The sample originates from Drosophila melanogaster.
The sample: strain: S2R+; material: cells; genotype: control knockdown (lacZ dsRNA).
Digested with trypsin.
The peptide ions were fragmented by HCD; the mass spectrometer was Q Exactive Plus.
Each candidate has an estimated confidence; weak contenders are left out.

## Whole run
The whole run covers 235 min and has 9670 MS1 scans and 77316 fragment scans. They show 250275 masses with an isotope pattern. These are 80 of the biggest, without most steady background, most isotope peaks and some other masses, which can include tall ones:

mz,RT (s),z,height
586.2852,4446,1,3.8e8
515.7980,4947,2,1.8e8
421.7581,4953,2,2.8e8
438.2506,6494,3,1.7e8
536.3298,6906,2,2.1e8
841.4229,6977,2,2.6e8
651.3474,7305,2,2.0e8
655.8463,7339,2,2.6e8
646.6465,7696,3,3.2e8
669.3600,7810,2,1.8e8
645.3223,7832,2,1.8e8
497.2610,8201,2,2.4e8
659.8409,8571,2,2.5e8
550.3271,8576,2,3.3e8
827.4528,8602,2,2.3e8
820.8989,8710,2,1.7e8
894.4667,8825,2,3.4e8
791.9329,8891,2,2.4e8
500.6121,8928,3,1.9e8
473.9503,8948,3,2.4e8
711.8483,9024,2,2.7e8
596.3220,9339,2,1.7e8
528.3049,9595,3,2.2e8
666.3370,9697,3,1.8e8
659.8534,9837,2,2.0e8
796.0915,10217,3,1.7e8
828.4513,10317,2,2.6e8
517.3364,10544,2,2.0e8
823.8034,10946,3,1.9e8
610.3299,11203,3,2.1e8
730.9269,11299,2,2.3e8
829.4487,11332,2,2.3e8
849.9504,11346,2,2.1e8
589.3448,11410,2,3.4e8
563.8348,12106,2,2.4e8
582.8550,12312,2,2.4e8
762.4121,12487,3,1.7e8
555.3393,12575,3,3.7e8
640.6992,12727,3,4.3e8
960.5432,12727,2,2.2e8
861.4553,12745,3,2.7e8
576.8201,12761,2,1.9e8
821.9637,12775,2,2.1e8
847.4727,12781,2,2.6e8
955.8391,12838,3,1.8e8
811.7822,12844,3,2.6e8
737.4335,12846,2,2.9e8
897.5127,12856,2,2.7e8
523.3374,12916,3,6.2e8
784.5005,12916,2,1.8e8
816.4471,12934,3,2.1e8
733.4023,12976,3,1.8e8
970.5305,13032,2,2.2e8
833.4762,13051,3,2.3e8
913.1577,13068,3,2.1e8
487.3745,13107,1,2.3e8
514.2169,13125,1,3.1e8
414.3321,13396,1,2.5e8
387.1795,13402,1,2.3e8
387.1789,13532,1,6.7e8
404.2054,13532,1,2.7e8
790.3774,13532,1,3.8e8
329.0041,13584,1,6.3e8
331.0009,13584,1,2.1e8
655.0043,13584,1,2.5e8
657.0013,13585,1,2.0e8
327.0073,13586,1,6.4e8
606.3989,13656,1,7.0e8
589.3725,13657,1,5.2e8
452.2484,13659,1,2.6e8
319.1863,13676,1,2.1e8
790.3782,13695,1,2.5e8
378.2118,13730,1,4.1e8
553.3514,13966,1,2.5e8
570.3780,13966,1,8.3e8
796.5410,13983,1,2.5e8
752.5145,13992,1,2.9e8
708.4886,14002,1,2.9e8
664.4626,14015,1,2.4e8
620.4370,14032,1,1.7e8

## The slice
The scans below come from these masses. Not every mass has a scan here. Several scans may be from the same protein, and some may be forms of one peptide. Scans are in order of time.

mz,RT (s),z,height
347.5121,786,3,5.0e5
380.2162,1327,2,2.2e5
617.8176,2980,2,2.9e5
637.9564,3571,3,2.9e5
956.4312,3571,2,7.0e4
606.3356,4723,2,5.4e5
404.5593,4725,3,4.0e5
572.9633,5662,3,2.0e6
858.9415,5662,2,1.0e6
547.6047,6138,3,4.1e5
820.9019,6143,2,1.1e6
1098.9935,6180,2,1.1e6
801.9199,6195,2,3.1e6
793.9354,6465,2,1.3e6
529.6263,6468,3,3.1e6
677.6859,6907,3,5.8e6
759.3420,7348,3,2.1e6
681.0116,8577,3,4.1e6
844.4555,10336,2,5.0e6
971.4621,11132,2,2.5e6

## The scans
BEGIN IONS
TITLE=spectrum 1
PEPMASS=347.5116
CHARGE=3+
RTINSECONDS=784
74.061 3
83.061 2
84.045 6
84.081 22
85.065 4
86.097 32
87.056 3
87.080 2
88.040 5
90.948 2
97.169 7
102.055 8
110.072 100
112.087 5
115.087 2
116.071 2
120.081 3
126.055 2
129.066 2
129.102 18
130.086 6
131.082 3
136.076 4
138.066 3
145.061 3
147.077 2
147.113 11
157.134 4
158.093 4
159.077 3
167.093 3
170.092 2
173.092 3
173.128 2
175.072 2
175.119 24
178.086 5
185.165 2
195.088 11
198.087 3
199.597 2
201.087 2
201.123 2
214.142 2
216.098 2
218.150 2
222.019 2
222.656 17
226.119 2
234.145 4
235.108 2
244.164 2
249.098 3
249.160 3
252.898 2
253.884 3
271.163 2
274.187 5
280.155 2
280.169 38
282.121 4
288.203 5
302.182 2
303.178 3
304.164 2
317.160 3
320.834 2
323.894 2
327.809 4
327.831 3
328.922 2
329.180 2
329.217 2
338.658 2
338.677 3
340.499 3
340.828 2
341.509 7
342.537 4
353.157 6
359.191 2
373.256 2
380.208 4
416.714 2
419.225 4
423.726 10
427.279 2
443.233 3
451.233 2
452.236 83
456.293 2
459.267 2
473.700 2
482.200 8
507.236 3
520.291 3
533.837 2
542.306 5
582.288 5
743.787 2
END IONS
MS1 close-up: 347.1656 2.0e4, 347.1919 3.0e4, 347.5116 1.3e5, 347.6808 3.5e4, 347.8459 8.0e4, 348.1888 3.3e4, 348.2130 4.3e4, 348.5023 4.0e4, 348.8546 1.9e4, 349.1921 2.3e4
Suggested sequence: HGSAEDRIR (confidence 99%)
From: Liprin-alpha, isoform E (Liprin-alpha, M9PCD4)
Peak assignments: {"175.119": "y1", "288.203": "y2", "222.656": "y3²⁺", "280.169": "y4²⁺", "380.208": "y6²⁺", "423.726": "y7²⁺", "452.236": "y8²⁺", "195.088": "b2", "282.121": "b3", "353.157": "b4", "482.200": "b5", "158.093": "y1-NH3", "427.279": "y3-NH3", "214.142": "y3-NH3²⁺", "542.306": "y4-NH3", "271.163": "y4-H2O²⁺", "443.233": "y8-H2O²⁺", "167.093": "a2", "341.509": "precursor-H2O³⁺", "131.082": "int(SA-CO)", "145.061": "int(GS)", "159.077": "int(SA)", "173.092": "int(AE-CO)", "198.087": "int(GSA-H2O)", "201.087": "int(AE)", "216.098": "int(GSA)", "84.045": "immonium E-H2O", "86.097": "immonium L/I", "88.040": "immonium D", "102.055": "immonium E", "110.072": "immonium H", "112.087": "immonium R-NH3"}

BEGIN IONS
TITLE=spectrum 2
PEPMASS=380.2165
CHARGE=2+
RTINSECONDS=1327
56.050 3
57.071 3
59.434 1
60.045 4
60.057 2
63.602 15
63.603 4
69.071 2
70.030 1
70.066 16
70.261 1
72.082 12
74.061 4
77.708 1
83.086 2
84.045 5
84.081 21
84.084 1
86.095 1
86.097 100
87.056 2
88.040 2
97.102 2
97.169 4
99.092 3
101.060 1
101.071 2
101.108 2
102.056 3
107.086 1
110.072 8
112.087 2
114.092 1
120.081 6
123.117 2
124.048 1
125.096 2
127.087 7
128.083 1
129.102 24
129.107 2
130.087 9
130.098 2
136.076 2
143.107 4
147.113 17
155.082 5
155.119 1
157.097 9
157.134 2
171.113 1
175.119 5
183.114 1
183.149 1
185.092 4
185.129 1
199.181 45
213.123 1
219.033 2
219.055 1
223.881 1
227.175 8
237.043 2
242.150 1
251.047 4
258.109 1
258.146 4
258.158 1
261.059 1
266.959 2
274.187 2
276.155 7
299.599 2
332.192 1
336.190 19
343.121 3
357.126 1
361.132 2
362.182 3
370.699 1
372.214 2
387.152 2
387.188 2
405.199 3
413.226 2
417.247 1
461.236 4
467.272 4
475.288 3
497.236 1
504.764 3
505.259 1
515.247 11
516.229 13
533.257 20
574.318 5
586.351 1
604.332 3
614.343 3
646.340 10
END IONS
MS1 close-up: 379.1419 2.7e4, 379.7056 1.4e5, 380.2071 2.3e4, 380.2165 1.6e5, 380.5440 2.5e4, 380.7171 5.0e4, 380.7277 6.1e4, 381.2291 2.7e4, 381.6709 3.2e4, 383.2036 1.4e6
Suggested sequence: IGAIEEK (confidence 98%)
From: Liprin-alpha, isoform E (Liprin-alpha, M9PCD4)
Peak assignments: {"147.113": "y1", "276.155": "y2", "405.199": "y3", "646.340": "y6", "171.113": "b2", "242.150": "b3", "129.102": "y1-H2O", "130.087": "y1-NH3", "258.146": "y2-H2O", "387.188": "y3-H2O", "84.045": "immonium E-H2O", "84.081": "immonium K-NH3", "86.097": "immonium L/I", "101.108": "immonium K", "102.056": "immonium E"}

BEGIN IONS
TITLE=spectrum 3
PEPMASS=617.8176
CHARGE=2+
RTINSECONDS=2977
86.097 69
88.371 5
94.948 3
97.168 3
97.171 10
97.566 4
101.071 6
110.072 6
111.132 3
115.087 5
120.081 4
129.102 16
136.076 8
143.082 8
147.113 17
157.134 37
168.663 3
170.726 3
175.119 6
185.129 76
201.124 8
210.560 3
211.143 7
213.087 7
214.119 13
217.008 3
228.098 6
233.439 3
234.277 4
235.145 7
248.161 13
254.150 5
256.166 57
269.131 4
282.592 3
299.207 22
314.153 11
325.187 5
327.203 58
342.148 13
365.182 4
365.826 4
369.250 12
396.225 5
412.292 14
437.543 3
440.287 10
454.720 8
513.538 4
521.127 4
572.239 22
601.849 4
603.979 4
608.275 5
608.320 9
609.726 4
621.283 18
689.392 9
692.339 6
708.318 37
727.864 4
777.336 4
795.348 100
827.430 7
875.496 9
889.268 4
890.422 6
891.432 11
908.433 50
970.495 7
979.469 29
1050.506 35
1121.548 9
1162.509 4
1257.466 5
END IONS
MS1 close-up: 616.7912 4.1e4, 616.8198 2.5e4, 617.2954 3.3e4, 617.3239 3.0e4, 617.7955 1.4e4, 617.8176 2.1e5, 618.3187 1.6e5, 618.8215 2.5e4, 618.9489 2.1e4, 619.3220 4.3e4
Suggested sequence: LAAALSSGNSDTK (confidence 99%)
From: Protein shuttle craft (stc, P40798)
Peak assignments: {"147.113": "y1", "248.161": "y2", "621.283": "y6", "708.318": "y7", "795.348": "y8", "908.433": "y9", "454.720": "y9²⁺", "979.469": "y10", "1050.506": "y11", "1121.548": "y12", "185.129": "b2", "256.166": "b3", "327.203": "b4", "440.287": "b5", "129.102": "y1-H2O", "777.336": "y8-H2O", "890.422": "y9-H2O", "157.134": "a2", "299.207": "a4", "412.292": "a5", "115.087": "int(AA-CO)", "143.082": "int(AA)", "201.124": "int(LS)", "214.119": "int(AAA)", "86.097": "immonium L/I"}

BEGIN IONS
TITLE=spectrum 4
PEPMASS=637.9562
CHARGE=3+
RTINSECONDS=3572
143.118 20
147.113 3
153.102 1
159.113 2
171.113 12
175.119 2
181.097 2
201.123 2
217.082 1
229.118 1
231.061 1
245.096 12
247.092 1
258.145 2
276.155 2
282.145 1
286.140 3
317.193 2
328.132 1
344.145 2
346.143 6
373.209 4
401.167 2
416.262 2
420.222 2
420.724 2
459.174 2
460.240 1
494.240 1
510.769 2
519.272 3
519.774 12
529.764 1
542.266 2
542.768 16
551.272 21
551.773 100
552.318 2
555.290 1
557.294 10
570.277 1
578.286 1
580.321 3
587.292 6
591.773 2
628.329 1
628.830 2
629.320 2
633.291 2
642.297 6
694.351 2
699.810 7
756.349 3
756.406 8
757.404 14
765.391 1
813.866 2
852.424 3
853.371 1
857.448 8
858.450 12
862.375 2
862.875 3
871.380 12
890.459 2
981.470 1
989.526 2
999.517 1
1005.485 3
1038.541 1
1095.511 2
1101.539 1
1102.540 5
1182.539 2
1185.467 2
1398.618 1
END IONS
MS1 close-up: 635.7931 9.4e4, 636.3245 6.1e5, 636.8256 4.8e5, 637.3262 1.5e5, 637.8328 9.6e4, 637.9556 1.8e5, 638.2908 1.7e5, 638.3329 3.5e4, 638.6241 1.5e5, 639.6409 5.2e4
Suggested sequence: AVDDLDTSNESAHPSPEK (confidence 99%)
From: Protein shuttle craft (stc, P40798)
Peak assignments: {"147.113": "y1", "276.155": "y2", "373.209": "y3", "460.240": "y4", "557.294": "y5", "694.351": "y6", "765.391": "y7", "852.424": "y8", "981.470": "y9", "1095.511": "y10", "1182.539": "y11", "591.773": "y11²⁺", "642.297": "y12²⁺", "1398.618": "y13", "699.810": "y13²⁺", "756.349": "y14²⁺", "813.866": "y15²⁺", "871.380": "y16²⁺", "171.113": "b2", "286.140": "b3", "401.167": "b4", "633.291": "y12-H2O²⁺", "862.375": "y16-H2O²⁺", "153.102": "b2-H2O", "143.118": "a2", "258.145": "a3", "282.145": "int(PSP)", "344.145": "int(DDL)", "459.174": "int(DDLD)", "862.875": "y16-H2O²⁺+i"}

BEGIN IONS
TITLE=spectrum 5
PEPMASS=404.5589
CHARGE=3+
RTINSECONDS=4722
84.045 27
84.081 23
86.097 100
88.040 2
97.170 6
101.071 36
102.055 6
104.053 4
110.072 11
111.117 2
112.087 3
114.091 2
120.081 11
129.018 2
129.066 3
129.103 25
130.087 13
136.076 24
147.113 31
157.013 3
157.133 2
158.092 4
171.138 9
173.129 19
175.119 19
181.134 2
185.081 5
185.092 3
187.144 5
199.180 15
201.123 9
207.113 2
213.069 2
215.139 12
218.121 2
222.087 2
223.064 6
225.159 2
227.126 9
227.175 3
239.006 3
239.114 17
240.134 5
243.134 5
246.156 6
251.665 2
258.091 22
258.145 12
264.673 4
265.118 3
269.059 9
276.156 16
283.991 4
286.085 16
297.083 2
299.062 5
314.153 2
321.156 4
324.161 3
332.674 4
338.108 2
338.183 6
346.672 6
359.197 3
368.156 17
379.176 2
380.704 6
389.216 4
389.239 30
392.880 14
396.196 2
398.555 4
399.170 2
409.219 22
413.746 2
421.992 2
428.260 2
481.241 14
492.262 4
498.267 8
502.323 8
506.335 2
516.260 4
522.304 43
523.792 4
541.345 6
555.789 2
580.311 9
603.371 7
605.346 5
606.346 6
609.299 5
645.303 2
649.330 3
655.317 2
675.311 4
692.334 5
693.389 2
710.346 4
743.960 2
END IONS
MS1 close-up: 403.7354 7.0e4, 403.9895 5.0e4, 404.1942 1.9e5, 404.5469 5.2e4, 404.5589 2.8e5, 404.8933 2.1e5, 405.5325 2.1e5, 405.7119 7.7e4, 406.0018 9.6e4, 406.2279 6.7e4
Suggested sequence: THELQTIIEK (confidence 99%)
From: Liprin-alpha, isoform E (Liprin-alpha, M9PCD4)
Peak assignments: {"147.113": "y1", "276.156": "y2", "389.239": "y3", "502.323": "y4", "251.665": "y4²⁺", "603.371": "y5", "239.114": "b2", "368.156": "b3", "481.241": "b4", "609.299": "b5", "710.346": "b6", "129.103": "y1-H2O", "130.087": "y1-NH3", "258.145": "y2-H2O", "692.334": "b6-H2O", "346.672": "b6-H2O²⁺", "398.555": "precursor-H2O³⁺", "84.045": "immonium E-H2O", "84.081": "immonium K-NH3", "86.097": "immonium L/I", "101.071": "immonium Q", "102.055": "immonium E", "110.072": "immonium H"}

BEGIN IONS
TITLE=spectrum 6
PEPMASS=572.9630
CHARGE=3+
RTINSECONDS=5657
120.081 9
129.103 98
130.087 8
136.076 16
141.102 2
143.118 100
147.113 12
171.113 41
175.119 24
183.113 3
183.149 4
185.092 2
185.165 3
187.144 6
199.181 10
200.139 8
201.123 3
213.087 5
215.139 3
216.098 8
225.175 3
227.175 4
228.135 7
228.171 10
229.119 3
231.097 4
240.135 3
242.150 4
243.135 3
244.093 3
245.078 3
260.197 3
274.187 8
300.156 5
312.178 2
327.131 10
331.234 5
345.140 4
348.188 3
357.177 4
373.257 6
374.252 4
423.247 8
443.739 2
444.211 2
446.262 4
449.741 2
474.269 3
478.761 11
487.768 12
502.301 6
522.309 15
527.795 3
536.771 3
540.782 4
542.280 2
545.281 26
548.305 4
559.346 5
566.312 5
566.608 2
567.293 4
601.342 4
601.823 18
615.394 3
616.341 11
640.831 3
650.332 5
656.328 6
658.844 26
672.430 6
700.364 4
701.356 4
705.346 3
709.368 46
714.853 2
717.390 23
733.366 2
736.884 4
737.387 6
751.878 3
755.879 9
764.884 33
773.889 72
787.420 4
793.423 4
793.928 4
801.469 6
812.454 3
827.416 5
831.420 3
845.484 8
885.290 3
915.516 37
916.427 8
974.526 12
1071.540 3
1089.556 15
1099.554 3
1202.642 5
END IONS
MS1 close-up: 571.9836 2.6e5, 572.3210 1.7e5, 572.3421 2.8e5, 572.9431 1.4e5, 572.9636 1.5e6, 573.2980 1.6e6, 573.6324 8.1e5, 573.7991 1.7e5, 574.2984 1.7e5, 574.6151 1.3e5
Suggested sequence: GLETNLDEKTNEVVR (confidence 99%)
From: Liprin-alpha, isoform E (Liprin-alpha, M9PCD4)
Peak assignments: {"175.119": "y1", "274.187": "y2", "373.257": "y3", "502.301": "y4", "616.341": "y5", "717.390": "y6", "845.484": "y7", "423.247": "y7²⁺", "974.526": "y8", "487.768": "y8²⁺", "1089.556": "y9", "545.281": "y9²⁺", "1202.642": "y10", "601.823": "y10²⁺", "658.844": "y11²⁺", "709.368": "y12²⁺", "773.889": "y13²⁺", "171.113": "b2", "300.156": "b3", "700.364": "y6-NH3", "478.761": "y8-H2O²⁺", "1071.540": "y9-H2O", "536.771": "y9-NH3²⁺", "650.332": "y11-NH3²⁺", "764.884": "y13-H2O²⁺", "143.118": "a2", "567.293": "precursor-NH3³⁺", "200.139": "int(NL-CO)", "201.123": "int(LD-CO)", "213.087": "int(ET-H2O)", "215.139": "int(LE-CO)", "216.098": "int(TN)", "228.135": "int(NL)", "229.119": "int(LD)", "231.097": "int(ET)", "243.135": "int(LE)", "244.093": "int(NE)", "245.078": "int(DE)", "327.131": "int(ETN-H2O)", "345.140": "int(ETN)", "444.211": "int(TNLD)"}

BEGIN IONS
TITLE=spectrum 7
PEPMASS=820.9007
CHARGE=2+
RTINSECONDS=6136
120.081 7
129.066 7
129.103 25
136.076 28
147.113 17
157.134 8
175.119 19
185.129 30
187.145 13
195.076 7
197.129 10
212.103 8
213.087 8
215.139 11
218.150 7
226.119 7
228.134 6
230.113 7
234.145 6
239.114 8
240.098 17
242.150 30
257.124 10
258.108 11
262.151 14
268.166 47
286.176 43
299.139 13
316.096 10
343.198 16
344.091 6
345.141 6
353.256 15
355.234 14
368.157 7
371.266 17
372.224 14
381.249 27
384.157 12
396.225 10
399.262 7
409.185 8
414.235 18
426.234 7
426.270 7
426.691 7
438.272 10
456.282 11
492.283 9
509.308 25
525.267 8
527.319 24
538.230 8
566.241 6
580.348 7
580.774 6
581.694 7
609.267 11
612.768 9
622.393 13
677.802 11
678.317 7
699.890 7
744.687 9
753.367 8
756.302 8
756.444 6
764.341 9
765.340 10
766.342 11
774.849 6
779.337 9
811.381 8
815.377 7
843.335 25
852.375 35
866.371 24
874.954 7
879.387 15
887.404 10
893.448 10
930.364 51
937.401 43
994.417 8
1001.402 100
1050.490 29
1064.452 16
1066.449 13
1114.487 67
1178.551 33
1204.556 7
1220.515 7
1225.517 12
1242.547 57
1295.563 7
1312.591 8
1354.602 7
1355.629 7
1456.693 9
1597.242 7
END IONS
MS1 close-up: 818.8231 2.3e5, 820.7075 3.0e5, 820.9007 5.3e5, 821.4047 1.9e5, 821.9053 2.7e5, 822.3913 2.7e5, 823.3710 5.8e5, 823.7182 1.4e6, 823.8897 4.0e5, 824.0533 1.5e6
Suggested sequence: IATIQLASSM(+15.99)AEM(+15.99)SR (confidence 99%)
From: Protein shuttle craft (stc, P40798)
Peak assignments: {"175.119": "y1", "262.151": "y2", "409.185": "y3", "538.230": "y4", "609.267": "y5", "756.302": "y6", "843.335": "y7", "930.364": "y8", "1001.402": "y9", "1114.487": "y10", "1242.547": "y11", "1355.629": "y12", "678.317": "y12²⁺", "185.129": "b2", "286.176": "b3", "399.262": "b4", "527.319": "b5", "779.337": "y7-CH4SO", "866.371": "y8-CH4SO", "937.401": "y9-CH4SO", "1050.490": "y10-CH4SO", "1178.551": "y11-CH4SO", "1225.517": "y11-NH3", "612.768": "y11-H2O²⁺", "268.166": "b3-H2O", "381.249": "b4-H2O", "509.308": "b5-H2O", "622.393": "b6-H2O", "157.134": "a2", "371.266": "a4", "187.145": "int(TI-CO)", "197.129": "int(TI-H2O)", "215.139": "int(TI)", "242.150": "int(IQ)", "343.198": "int(TIQ)", "355.234": "int(IQL)", "414.235": "int(ATIQ)", "426.270": "int(IQLA)", "456.282": "int(TIQL)"}

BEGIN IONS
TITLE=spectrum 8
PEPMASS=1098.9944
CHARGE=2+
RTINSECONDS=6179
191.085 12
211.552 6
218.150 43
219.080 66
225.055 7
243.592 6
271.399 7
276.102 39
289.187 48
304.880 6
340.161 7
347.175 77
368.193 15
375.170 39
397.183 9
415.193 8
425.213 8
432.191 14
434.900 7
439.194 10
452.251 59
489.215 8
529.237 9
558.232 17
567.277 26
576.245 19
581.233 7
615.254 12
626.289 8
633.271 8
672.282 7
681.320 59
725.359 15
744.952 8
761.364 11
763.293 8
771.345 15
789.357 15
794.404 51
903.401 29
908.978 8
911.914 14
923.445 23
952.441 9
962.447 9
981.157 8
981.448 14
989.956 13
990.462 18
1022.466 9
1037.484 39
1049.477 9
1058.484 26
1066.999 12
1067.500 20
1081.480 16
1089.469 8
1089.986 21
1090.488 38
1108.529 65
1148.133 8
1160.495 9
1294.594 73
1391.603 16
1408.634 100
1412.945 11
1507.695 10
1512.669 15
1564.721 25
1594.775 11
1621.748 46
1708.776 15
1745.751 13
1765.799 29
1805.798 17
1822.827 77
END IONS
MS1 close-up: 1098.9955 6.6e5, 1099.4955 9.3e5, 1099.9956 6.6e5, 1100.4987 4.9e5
Suggested sequence: M(+15.99)AGVGGSGGVNGEANELNDYAAK (confidence 99%)
From: Liprin-alpha, isoform E (Liprin-alpha, M9PCD4)
Peak assignments: {"218.150": "y2", "289.187": "y3", "452.251": "y4", "567.277": "y5", "681.320": "y6", "794.404": "y7", "923.445": "y8", "1037.484": "y9", "1108.529": "y10", "1294.594": "y12", "1408.634": "y13", "1507.695": "y14", "1564.721": "y15", "1621.748": "y16", "1708.776": "y17", "1765.799": "y18", "1822.827": "y19", "911.914": "y19²⁺", "989.956": "y21²⁺", "219.080": "b2", "276.102": "b3", "375.170": "b4", "432.191": "b5", "489.215": "b6", "576.245": "b7", "633.271": "b8", "789.357": "b10", "903.401": "b11", "1089.469": "b13", "1160.495": "b14", "1745.751": "b19", "1391.603": "y13-NH3", "1805.798": "y19-NH3", "952.441": "y20-H2O²⁺", "981.448": "y21-NH3²⁺", "368.193": "b5-CH4SO", "425.213": "b6-CH4SO", "558.232": "b7-H2O", "615.254": "b8-H2O", "626.289": "b9-CH4SO", "672.282": "b9-H2O", "725.359": "b10-CH4SO", "771.345": "b10-H2O", "191.085": "a2", "347.175": "a4", "761.364": "a10", "1066.999": "precursor-CH4SO²⁺", "1089.986": "precursor-H2O²⁺", "1090.488": "precursor-NH3²⁺", "990.462": "y21²⁺+i", "1067.500": "precursor-CH4SO²⁺+i"}

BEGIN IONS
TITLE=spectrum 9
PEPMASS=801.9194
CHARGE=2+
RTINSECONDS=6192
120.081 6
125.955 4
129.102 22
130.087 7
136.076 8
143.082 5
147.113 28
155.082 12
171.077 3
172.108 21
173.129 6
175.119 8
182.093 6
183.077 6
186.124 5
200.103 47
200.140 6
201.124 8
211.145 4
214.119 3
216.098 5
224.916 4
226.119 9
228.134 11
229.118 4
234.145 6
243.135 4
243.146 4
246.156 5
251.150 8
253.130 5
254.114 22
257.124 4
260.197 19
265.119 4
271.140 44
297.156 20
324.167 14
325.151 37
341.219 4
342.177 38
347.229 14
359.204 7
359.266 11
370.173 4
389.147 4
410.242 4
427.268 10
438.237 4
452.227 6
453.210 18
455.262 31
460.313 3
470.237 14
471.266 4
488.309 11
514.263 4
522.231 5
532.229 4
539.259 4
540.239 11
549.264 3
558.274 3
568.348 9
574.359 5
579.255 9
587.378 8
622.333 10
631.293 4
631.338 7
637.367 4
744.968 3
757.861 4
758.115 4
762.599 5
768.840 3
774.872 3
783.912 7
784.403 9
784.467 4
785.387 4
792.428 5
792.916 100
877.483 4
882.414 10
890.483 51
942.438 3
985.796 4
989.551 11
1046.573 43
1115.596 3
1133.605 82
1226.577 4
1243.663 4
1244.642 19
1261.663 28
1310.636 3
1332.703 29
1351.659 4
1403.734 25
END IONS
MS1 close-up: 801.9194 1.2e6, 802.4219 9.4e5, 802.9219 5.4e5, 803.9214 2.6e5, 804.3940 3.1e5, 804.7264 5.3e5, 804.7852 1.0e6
Suggested sequence: QAAAQSGVSSEVEVLK (confidence 99%)
From: Liprin-alpha, isoform E (Liprin-alpha, M9PCD4)
Peak assignments: {"147.113": "y1", "260.197": "y2", "359.266": "y3", "488.309": "y4", "587.378": "y5", "890.483": "y8", "989.551": "y9", "1046.573": "y10", "1133.605": "y11", "1261.663": "y12", "631.338": "y12²⁺", "1332.703": "y13", "1403.734": "y14", "200.103": "b2", "271.140": "b3", "342.177": "b4", "470.237": "b5", "129.102": "y1-H2O", "130.087": "y1-NH3", "1115.596": "y11-H2O", "1243.663": "y12-H2O", "1244.642": "y12-NH3", "622.333": "y12-H2O²⁺", "182.093": "b2-H2O", "183.077": "b2-NH3", "253.130": "b3-H2O", "254.114": "b3-NH3", "324.167": "b4-H2O", "325.151": "b4-NH3", "452.227": "b5-H2O", "453.210": "b5-NH3", "539.259": "b6-H2O", "540.239": "b6-NH3", "1226.577": "b13-H2O", "172.108": "a2", "243.146": "a3", "792.916": "precursor-H2O²⁺", "143.082": "int(AA)", "201.124": "int(EV-CO)", "214.119": "int(AAA)", "216.098": "int(QS)", "229.118": "int(EV)"}

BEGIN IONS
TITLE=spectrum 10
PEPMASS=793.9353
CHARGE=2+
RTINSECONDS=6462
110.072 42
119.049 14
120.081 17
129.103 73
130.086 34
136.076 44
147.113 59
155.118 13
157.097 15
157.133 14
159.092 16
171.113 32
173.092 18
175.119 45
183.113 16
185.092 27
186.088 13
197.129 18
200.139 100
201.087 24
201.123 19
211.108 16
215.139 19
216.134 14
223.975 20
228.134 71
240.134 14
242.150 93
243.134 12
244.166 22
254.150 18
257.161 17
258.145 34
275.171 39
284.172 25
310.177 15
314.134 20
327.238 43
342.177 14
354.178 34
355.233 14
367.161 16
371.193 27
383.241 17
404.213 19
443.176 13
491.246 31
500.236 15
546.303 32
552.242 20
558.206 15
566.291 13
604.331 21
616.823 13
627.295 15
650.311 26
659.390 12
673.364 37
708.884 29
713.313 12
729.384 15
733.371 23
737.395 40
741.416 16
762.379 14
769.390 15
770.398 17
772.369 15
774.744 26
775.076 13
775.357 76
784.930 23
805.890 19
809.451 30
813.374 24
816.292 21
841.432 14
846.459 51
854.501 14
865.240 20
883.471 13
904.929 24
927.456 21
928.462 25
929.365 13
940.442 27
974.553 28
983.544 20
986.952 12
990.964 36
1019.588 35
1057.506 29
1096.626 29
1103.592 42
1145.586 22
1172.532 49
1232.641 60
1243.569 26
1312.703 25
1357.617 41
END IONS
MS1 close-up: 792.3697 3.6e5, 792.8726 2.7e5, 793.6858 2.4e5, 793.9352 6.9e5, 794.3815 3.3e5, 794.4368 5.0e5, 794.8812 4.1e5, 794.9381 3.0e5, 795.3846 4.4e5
Compared with scan 2, the neutral mass is about 827.44 Da heavier. Shared peaks include that scan's b2, b3 and y1. Shifted by that mass: scan 2's y2 to 1103.592 (y9 here), y3 to 1232.641 (y10 here).
Suggested sequence: IGAIEEKLELSEQK (confidence 99%)
From: Liprin-alpha, isoform E (Liprin-alpha, M9PCD4)
Peak assignments: {"147.113": "y1", "275.171": "y2", "404.213": "y3", "491.246": "y4", "604.331": "y5", "733.371": "y6", "846.459": "y7", "974.553": "y8", "1103.592": "y9", "1232.641": "y10", "616.823": "y10²⁺", "673.364": "y11²⁺", "708.884": "y12²⁺", "737.395": "y13²⁺", "171.113": "b2", "242.150": "b3", "355.233": "b4", "741.416": "b7", "854.501": "b8", "983.544": "b9", "1096.626": "b10", "1312.703": "b12", "129.103": "y1-H2O", "130.086": "y1-NH3", "257.161": "y2-H2O", "258.145": "y2-NH3", "327.238": "a4", "784.930": "precursor-H2O²⁺", "371.193": "int(GAIE)"}

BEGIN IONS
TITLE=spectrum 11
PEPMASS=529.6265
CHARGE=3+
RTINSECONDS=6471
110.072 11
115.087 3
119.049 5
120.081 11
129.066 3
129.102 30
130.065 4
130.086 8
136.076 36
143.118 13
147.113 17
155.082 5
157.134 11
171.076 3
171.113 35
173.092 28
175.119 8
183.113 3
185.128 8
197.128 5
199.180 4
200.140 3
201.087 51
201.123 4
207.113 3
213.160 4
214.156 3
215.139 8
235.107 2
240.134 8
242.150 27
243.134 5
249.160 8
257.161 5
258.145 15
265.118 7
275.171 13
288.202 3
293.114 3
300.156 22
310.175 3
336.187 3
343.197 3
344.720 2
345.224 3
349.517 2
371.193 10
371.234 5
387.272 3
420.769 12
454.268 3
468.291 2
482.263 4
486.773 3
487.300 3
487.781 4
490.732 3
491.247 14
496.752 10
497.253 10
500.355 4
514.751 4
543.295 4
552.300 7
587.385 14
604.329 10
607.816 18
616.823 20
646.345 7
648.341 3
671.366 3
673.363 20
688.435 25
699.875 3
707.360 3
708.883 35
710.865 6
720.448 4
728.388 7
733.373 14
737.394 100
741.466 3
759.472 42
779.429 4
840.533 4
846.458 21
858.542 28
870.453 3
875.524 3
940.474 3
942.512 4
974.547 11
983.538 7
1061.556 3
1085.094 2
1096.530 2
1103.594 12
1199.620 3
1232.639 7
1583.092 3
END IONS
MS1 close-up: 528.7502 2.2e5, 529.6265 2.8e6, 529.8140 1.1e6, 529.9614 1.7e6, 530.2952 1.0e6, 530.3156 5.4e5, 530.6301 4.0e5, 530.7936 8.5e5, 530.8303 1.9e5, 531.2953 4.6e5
Same neutral mass as scan 10, at another charge and at about the same time. The peaks in common include that scan's y7, y8, y9, y10, y10²⁺, y11²⁺, y12²⁺ and y13²⁺.
Suggested sequence: IGAIEEKLELSEQK (confidence 99%)
From: Liprin-alpha, isoform E (Liprin-alpha, M9PCD4)
Peak assignments: {"147.113": "y1", "275.171": "y2", "491.247": "y4", "604.329": "y5", "733.373": "y6", "846.458": "y7", "974.547": "y8", "487.781": "y8²⁺", "1103.594": "y9", "552.300": "y9²⁺", "1232.639": "y10", "616.823": "y10²⁺", "673.363": "y11²⁺", "708.883": "y12²⁺", "737.394": "y13²⁺", "171.113": "b2", "242.150": "b3", "983.538": "b9", "129.102": "y1-H2O", "130.086": "y1-NH3", "257.161": "y2-H2O", "258.145": "y2-NH3", "543.295": "y9-H2O²⁺", "607.816": "y10-H2O²⁺", "699.875": "y12-H2O²⁺", "728.388": "y13-H2O²⁺", "648.341": "b12-NH3²⁺", "143.118": "a2", "214.156": "a3", "129.066": "int(GA)", "157.134": "int(AI-CO)", "183.113": "int(LS-H2O)", "185.128": "int(AI)", "201.123": "int(LS)", "215.139": "int(IE-CO)", "243.134": "int(IE)"}
Likely co-fragmented peptide: AEVATSIVLR, charge 2, m/z 529.81; its peaks: y1 175.119, b2 201.087, y2 288.202, b3 300.156, b4 371.193, y3 387.272, y4 500.355, y5 587.385, y6 688.435, y7 759.472, y8 858.542

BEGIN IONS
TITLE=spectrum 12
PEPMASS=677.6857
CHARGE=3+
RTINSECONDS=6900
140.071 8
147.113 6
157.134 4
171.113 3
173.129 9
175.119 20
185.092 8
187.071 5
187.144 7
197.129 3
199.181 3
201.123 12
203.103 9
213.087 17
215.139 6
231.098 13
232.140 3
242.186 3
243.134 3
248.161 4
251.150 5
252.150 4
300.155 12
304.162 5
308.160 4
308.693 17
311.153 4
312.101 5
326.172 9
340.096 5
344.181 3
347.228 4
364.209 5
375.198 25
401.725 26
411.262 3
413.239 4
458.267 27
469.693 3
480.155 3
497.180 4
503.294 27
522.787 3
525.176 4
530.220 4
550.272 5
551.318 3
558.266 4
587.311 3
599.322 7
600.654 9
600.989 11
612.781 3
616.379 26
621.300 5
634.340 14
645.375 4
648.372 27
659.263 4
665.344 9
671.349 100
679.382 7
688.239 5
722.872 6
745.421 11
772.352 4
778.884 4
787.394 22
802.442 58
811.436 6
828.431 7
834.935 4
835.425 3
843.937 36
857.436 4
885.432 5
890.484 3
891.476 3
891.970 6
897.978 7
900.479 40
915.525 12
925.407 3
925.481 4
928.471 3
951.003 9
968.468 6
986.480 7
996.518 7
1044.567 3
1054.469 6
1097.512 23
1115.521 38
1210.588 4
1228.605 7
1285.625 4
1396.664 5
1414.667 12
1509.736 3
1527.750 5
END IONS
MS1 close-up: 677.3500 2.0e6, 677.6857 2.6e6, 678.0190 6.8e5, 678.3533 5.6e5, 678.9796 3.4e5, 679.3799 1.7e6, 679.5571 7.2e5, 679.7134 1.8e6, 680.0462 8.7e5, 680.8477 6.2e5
Suggested sequence: ETLLERDEEIGELKAER selected as M+1 (confidence 99%)
From: Liprin-alpha, isoform E (Liprin-alpha, M9PCD4)
Peak assignments: {"175.119": "y1", "304.162": "y2", "375.198": "y3", "503.294": "y4", "252.150": "y4²⁺", "616.379": "y5", "308.693": "y5²⁺", "745.421": "y6", "802.442": "y7", "401.725": "y7²⁺", "915.525": "y8", "458.267": "y8²⁺", "1044.567": "y9", "522.787": "y9²⁺", "587.311": "y10²⁺", "722.872": "y12²⁺", "787.394": "y13²⁺", "843.937": "y14²⁺", "900.479": "y15²⁺", "600.654": "y15³⁺", "951.003": "y16²⁺", "634.340": "y16³⁺", "231.098": "b2", "344.181": "b3", "857.436": "b7", "986.480": "b8", "1115.521": "b9", "558.266": "b9²⁺", "1228.605": "b10", "1285.625": "b11", "1414.667": "b12", "1527.750": "b13", "828.431": "b14²⁺", "928.471": "b16²⁺", "364.209": "y6-H2O²⁺", "778.884": "y13-NH3²⁺", "834.935": "y14-H2O²⁺", "835.425": "y14-NH3²⁺", "891.476": "y15-H2O²⁺", "891.970": "y15-NH3²⁺", "213.087": "b2-H2O", "326.172": "b3-H2O", "968.468": "b8-H2O", "1097.512": "b9-H2O", "1210.588": "b10-H2O", "1396.664": "b12-H2O", "1509.736": "b13-H2O", "203.103": "a2", "671.349": "precursor-H2O³⁺", "171.113": "int(IG)", "187.071": "int(GE)", "187.144": "int(TL-CO)", "197.129": "int(TL-H2O)", "215.139": "int(TL)", "242.186": "int(LK)", "243.134": "int(LE)", "300.155": "int(EIG)", "413.239": "int(IGEL)", "530.220": "int(ERDE)", "600.989": "y15³⁺+i"}

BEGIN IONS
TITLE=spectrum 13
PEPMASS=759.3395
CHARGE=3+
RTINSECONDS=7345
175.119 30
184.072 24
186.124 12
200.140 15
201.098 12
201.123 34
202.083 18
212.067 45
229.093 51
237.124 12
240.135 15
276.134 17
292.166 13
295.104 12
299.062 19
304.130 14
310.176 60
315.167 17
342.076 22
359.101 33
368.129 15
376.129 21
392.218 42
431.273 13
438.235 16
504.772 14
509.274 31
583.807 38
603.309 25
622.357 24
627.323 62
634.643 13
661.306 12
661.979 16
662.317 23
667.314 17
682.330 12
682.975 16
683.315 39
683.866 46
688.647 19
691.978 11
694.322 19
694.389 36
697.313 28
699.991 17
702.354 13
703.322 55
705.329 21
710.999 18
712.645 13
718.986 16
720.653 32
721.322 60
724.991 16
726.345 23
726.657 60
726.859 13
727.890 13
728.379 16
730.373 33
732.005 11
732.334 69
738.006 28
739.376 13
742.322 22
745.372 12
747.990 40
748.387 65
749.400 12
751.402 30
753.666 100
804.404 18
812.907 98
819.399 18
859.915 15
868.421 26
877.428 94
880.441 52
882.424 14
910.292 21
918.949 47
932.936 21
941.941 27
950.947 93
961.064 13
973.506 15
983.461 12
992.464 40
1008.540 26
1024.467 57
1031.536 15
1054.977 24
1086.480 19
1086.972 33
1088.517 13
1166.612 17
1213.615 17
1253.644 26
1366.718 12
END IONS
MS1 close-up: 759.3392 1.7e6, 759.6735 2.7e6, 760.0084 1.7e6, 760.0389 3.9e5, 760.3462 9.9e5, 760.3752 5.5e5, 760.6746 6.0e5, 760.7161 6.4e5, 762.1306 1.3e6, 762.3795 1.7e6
Suggested sequence: NNM(+15.99)M(+15.99)EEELSSAKEELAQYK (confidence 99%)
From: Liprin-alpha, isoform E (Liprin-alpha, M9PCD4)
Peak assignments: {"310.176": "y2", "438.235": "y3", "509.274": "y4", "622.357": "y5", "751.402": "y6", "880.441": "y7", "1008.540": "y8", "504.772": "y8²⁺", "1166.612": "y10", "583.807": "y10²⁺", "1253.644": "y11", "627.323": "y11²⁺", "1366.718": "y12", "683.866": "y12²⁺", "748.387": "y13²⁺", "812.907": "y14²⁺", "877.428": "y15²⁺", "950.947": "y16²⁺", "1024.467": "y17²⁺", "683.315": "y17³⁺", "721.322": "y18³⁺", "229.093": "b2", "376.129": "b3", "910.292": "b7", "292.166": "y2-H2O", "739.376": "y13-H2O²⁺", "868.421": "y15-H2O²⁺", "918.949": "y16-CH4SO²⁺", "941.941": "y16-H2O²⁺", "992.464": "y17-CH4SO²⁺", "212.067": "b2-NH3", "359.101": "b3-NH3", "201.098": "a2", "738.006": "precursor-CH4SO³⁺", "753.666": "precursor-NH3³⁺", "200.140": "int(AK)", "201.123": "int(LS)"}

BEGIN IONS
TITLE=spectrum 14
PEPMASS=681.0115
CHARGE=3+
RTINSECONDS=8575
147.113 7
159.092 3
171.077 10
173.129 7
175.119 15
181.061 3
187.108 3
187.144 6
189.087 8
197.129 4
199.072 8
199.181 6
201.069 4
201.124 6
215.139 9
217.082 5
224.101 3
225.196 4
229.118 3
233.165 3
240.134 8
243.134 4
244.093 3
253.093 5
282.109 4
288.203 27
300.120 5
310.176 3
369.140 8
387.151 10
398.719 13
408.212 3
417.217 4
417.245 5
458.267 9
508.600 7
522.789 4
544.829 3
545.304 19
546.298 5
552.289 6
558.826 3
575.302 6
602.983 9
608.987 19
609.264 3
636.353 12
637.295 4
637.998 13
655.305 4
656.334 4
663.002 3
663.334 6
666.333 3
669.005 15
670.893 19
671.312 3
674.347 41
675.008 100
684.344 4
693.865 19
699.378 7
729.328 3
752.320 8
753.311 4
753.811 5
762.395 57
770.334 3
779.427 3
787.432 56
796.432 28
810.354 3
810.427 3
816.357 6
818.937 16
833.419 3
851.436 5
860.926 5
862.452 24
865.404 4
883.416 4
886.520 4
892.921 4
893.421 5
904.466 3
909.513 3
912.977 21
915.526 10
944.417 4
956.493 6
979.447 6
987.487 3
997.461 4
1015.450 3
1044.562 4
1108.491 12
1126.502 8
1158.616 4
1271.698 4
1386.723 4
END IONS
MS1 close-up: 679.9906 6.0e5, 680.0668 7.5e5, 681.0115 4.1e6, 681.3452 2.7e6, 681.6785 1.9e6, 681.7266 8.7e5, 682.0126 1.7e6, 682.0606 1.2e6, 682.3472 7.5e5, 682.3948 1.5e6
Suggested sequence: ESTSLHDLNEKLEQELR (confidence 99%)
From: Liprin-alpha, isoform E (Liprin-alpha, M9PCD4)
Peak assignments: {"175.119": "y1", "288.203": "y2", "417.245": "y3", "545.304": "y4", "674.347": "y5", "787.432": "y6", "915.526": "y7", "458.267": "y7²⁺", "1044.562": "y8", "522.789": "y8²⁺", "1158.616": "y9", "1271.698": "y10", "636.353": "y10²⁺", "1386.723": "y11", "693.865": "y11²⁺", "762.395": "y12²⁺", "818.937": "y13²⁺", "862.452": "y14²⁺", "575.302": "y14³⁺", "912.977": "y15²⁺", "608.987": "y15³⁺", "956.493": "y16²⁺", "637.998": "y16³⁺", "217.082": "b2", "655.305": "b6", "770.334": "b7", "883.416": "b8", "997.461": "b9", "1126.502": "b10", "684.344": "b12²⁺", "656.334": "y5-H2O", "810.427": "y13-NH3²⁺", "904.466": "y15-NH3²⁺", "199.072": "b2-H2O", "300.120": "b3-H2O", "387.151": "b4-H2O", "637.295": "b6-H2O", "752.320": "b7-H2O", "865.404": "b8-H2O", "979.447": "b9-H2O", "1108.491": "b10-H2O", "189.087": "a2", "675.008": "precursor-H2O³⁺", "173.129": "int(SL-CO)", "201.124": "int(SL)", "229.118": "int(DL)", "244.093": "int(NE)", "253.093": "int(HD)"}
Likely co-fragmented peptide: ELGRNPTTVELFDC(+125.05)AQSNSEHSR, charge 4, m/z 679.57; its peaks: b2 243.134, y6 729.328, y7 816.357, y8 944.417, y9 1015.450

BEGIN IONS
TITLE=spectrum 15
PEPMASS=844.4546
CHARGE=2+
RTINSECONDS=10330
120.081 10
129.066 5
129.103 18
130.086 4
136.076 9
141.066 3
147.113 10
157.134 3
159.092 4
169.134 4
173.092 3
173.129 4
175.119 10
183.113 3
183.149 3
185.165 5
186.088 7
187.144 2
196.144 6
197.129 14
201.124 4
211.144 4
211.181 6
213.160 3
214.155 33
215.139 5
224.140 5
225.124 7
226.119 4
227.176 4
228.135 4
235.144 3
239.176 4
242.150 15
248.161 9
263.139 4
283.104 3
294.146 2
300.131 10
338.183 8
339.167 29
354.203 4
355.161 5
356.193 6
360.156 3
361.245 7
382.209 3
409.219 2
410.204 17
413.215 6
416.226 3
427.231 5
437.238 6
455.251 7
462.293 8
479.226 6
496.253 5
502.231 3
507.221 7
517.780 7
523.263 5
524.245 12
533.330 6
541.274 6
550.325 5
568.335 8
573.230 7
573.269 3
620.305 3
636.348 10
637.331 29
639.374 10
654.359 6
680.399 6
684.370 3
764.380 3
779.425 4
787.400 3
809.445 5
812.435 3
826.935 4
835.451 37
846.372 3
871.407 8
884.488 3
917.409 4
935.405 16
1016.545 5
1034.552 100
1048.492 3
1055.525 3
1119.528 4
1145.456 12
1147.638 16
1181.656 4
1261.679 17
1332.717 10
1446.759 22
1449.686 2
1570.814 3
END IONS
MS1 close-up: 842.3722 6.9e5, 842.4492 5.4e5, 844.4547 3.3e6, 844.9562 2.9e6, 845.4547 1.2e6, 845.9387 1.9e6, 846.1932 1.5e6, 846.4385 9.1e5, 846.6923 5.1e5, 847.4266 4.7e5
Suggested sequence: QINANLPQEFATLTK (confidence 99%)
From: Liprin-alpha, isoform E (Liprin-alpha, M9PCD4)
Peak assignments: {"147.113": "y1", "248.161": "y2", "361.245": "y3", "462.293": "y4", "533.330": "y5", "680.399": "y6", "809.445": "y7", "1034.552": "y9", "517.780": "y9²⁺", "1147.638": "y10", "1261.679": "y11", "1332.717": "y12", "1446.759": "y13", "242.150": "b2", "356.193": "b3", "427.231": "b4", "541.274": "b5", "654.359": "b6", "129.103": "y1-H2O", "130.086": "y1-NH3", "1016.545": "y9-H2O", "224.140": "b2-H2O", "225.124": "b2-NH3", "338.183": "b3-H2O", "339.167": "b3-NH3", "409.219": "b4-H2O", "410.204": "b4-NH3", "523.263": "b5-H2O", "524.245": "b5-NH3", "636.348": "b6-H2O", "637.331": "b6-NH3", "214.155": "a2", "835.451": "precursor-H2O²⁺", "173.092": "int(AT)", "183.149": "int(LP-CO)", "186.088": "int(NA)", "187.144": "int(TL-CO)", "197.129": "int(TL-H2O)", "211.144": "int(LP)", "215.139": "int(TL)", "226.119": "int(PQ)", "228.135": "int(IN)", "300.131": "int(NAN)", "355.161": "int(PQE)", "413.215": "int(INAN)", "502.231": "int(PQEF)", "573.269": "int(PQEFA)", "120.081": "immonium F"}

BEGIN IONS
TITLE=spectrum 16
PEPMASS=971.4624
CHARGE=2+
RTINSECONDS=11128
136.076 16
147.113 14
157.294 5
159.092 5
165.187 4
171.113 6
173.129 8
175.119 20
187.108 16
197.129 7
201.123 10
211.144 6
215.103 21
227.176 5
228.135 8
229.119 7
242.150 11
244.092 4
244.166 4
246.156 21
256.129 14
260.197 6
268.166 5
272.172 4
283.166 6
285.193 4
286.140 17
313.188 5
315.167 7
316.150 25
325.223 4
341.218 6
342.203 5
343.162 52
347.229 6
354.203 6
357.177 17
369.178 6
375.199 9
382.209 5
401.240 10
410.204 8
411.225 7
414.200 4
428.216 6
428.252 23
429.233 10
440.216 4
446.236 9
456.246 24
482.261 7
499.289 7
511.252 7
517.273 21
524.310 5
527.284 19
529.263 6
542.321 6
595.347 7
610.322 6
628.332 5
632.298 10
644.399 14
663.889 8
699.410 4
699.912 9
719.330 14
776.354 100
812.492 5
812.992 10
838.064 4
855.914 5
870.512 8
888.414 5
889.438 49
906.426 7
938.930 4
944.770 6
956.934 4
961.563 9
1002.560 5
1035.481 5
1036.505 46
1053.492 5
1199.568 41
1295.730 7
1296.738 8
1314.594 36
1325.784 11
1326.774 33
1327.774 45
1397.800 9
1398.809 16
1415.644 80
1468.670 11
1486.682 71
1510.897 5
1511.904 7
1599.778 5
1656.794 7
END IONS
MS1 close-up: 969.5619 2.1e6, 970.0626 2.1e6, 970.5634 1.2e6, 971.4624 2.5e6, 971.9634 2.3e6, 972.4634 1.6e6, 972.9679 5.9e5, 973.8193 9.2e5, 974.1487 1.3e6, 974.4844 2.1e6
Suggested sequence: DVAGLATDYFIGSDAAEAR (confidence 99%)
From: ascorbate ferrireductase (transmembrane) (Dmel\CG10337, Q9VIU0)
Peak assignments: {"175.119": "y1", "246.156": "y2", "375.199": "y3", "446.236": "y4", "517.273": "y5", "632.298": "y6", "719.330": "y7", "776.354": "y8", "889.438": "y9", "1036.505": "y10", "1199.568": "y11", "1314.594": "y12", "1415.644": "y13", "1486.682": "y14", "1599.778": "y15", "1656.794": "y16", "215.103": "b2", "286.140": "b3", "343.162": "b4", "456.246": "b5", "527.284": "b6", "628.332": "b7", "906.426": "b9", "1053.492": "b10", "1468.670": "y14-H2O", "610.322": "b7-H2O", "888.414": "b9-H2O", "1035.481": "b10-H2O", "187.108": "a2", "315.167": "a4", "428.252": "a5", "499.289": "a6", "171.113": "int(VA)", "228.135": "int(VAG)", "242.150": "int(AGL)", "313.188": "int(AGLA)", "341.218": "int(VAGL)", "136.076": "immonium Y"}

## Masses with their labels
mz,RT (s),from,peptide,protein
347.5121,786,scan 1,HGSAEDRIR,Liprin-alpha
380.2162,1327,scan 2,IGAIEEK,Liprin-alpha
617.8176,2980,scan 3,LAAALSSGNSDTK,stc
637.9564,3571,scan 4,AVDDLDTSNESAHPSPEK,stc
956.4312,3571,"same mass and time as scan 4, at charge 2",AVDDLDTSNESAHPSPEK,stc
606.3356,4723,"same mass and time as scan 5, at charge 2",THELQTIIEK,Liprin-alpha
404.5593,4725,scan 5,THELQTIIEK,Liprin-alpha
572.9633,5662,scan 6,GLETNLDEKTNEVVR,Liprin-alpha
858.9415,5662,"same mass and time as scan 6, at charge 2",GLETNLDEKTNEVVR,Liprin-alpha
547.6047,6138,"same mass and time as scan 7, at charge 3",IATIQLASSM(+15.99)AEM(+15.99)SR,stc
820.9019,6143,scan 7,IATIQLASSM(+15.99)AEM(+15.99)SR,stc
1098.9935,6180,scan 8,M(+15.99)AGVGGSGGVNGEANELNDYAAK,Liprin-alpha
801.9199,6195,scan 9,QAAAQSGVSSEVEVLK,Liprin-alpha
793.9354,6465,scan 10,IGAIEEKLELSEQK,Liprin-alpha
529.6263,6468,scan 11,IGAIEEKLELSEQK,Liprin-alpha
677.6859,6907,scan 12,ETLLERDEEIGELKAER selected as M+1,Liprin-alpha
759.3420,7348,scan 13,NNM(+15.99)M(+15.99)EEELSSAKEELAQYK,Liprin-alpha
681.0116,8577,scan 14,ESTSLHDLNEKLEQELR,Liprin-alpha
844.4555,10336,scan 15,QINANLPQEFATLTK,Liprin-alpha
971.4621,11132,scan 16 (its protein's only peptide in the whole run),DVAGLATDYFIGSDAAEAR,ascorbate ferrireductase (transmembrane) (Q9VIU0) (rests on one peptide)

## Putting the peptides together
- Scans 1, 2, 5, 6, 8, 9, 10, 11, 12, 13, 14 and 15: 11 peptides of Liprin-alpha, isoform E (Liprin-alpha, M9PCD4). These scans cover residues 76-90, 97-113, 142-157, 184-202, 236-268, 342-358, 371-384 and 413-436 of its 1214 residues.
- Scans 3, 4 and 7: 3 peptides of Protein shuttle craft (stc, P40798). These scans cover residues 329-346, 923-937 and 972-984 of its 1106 residues.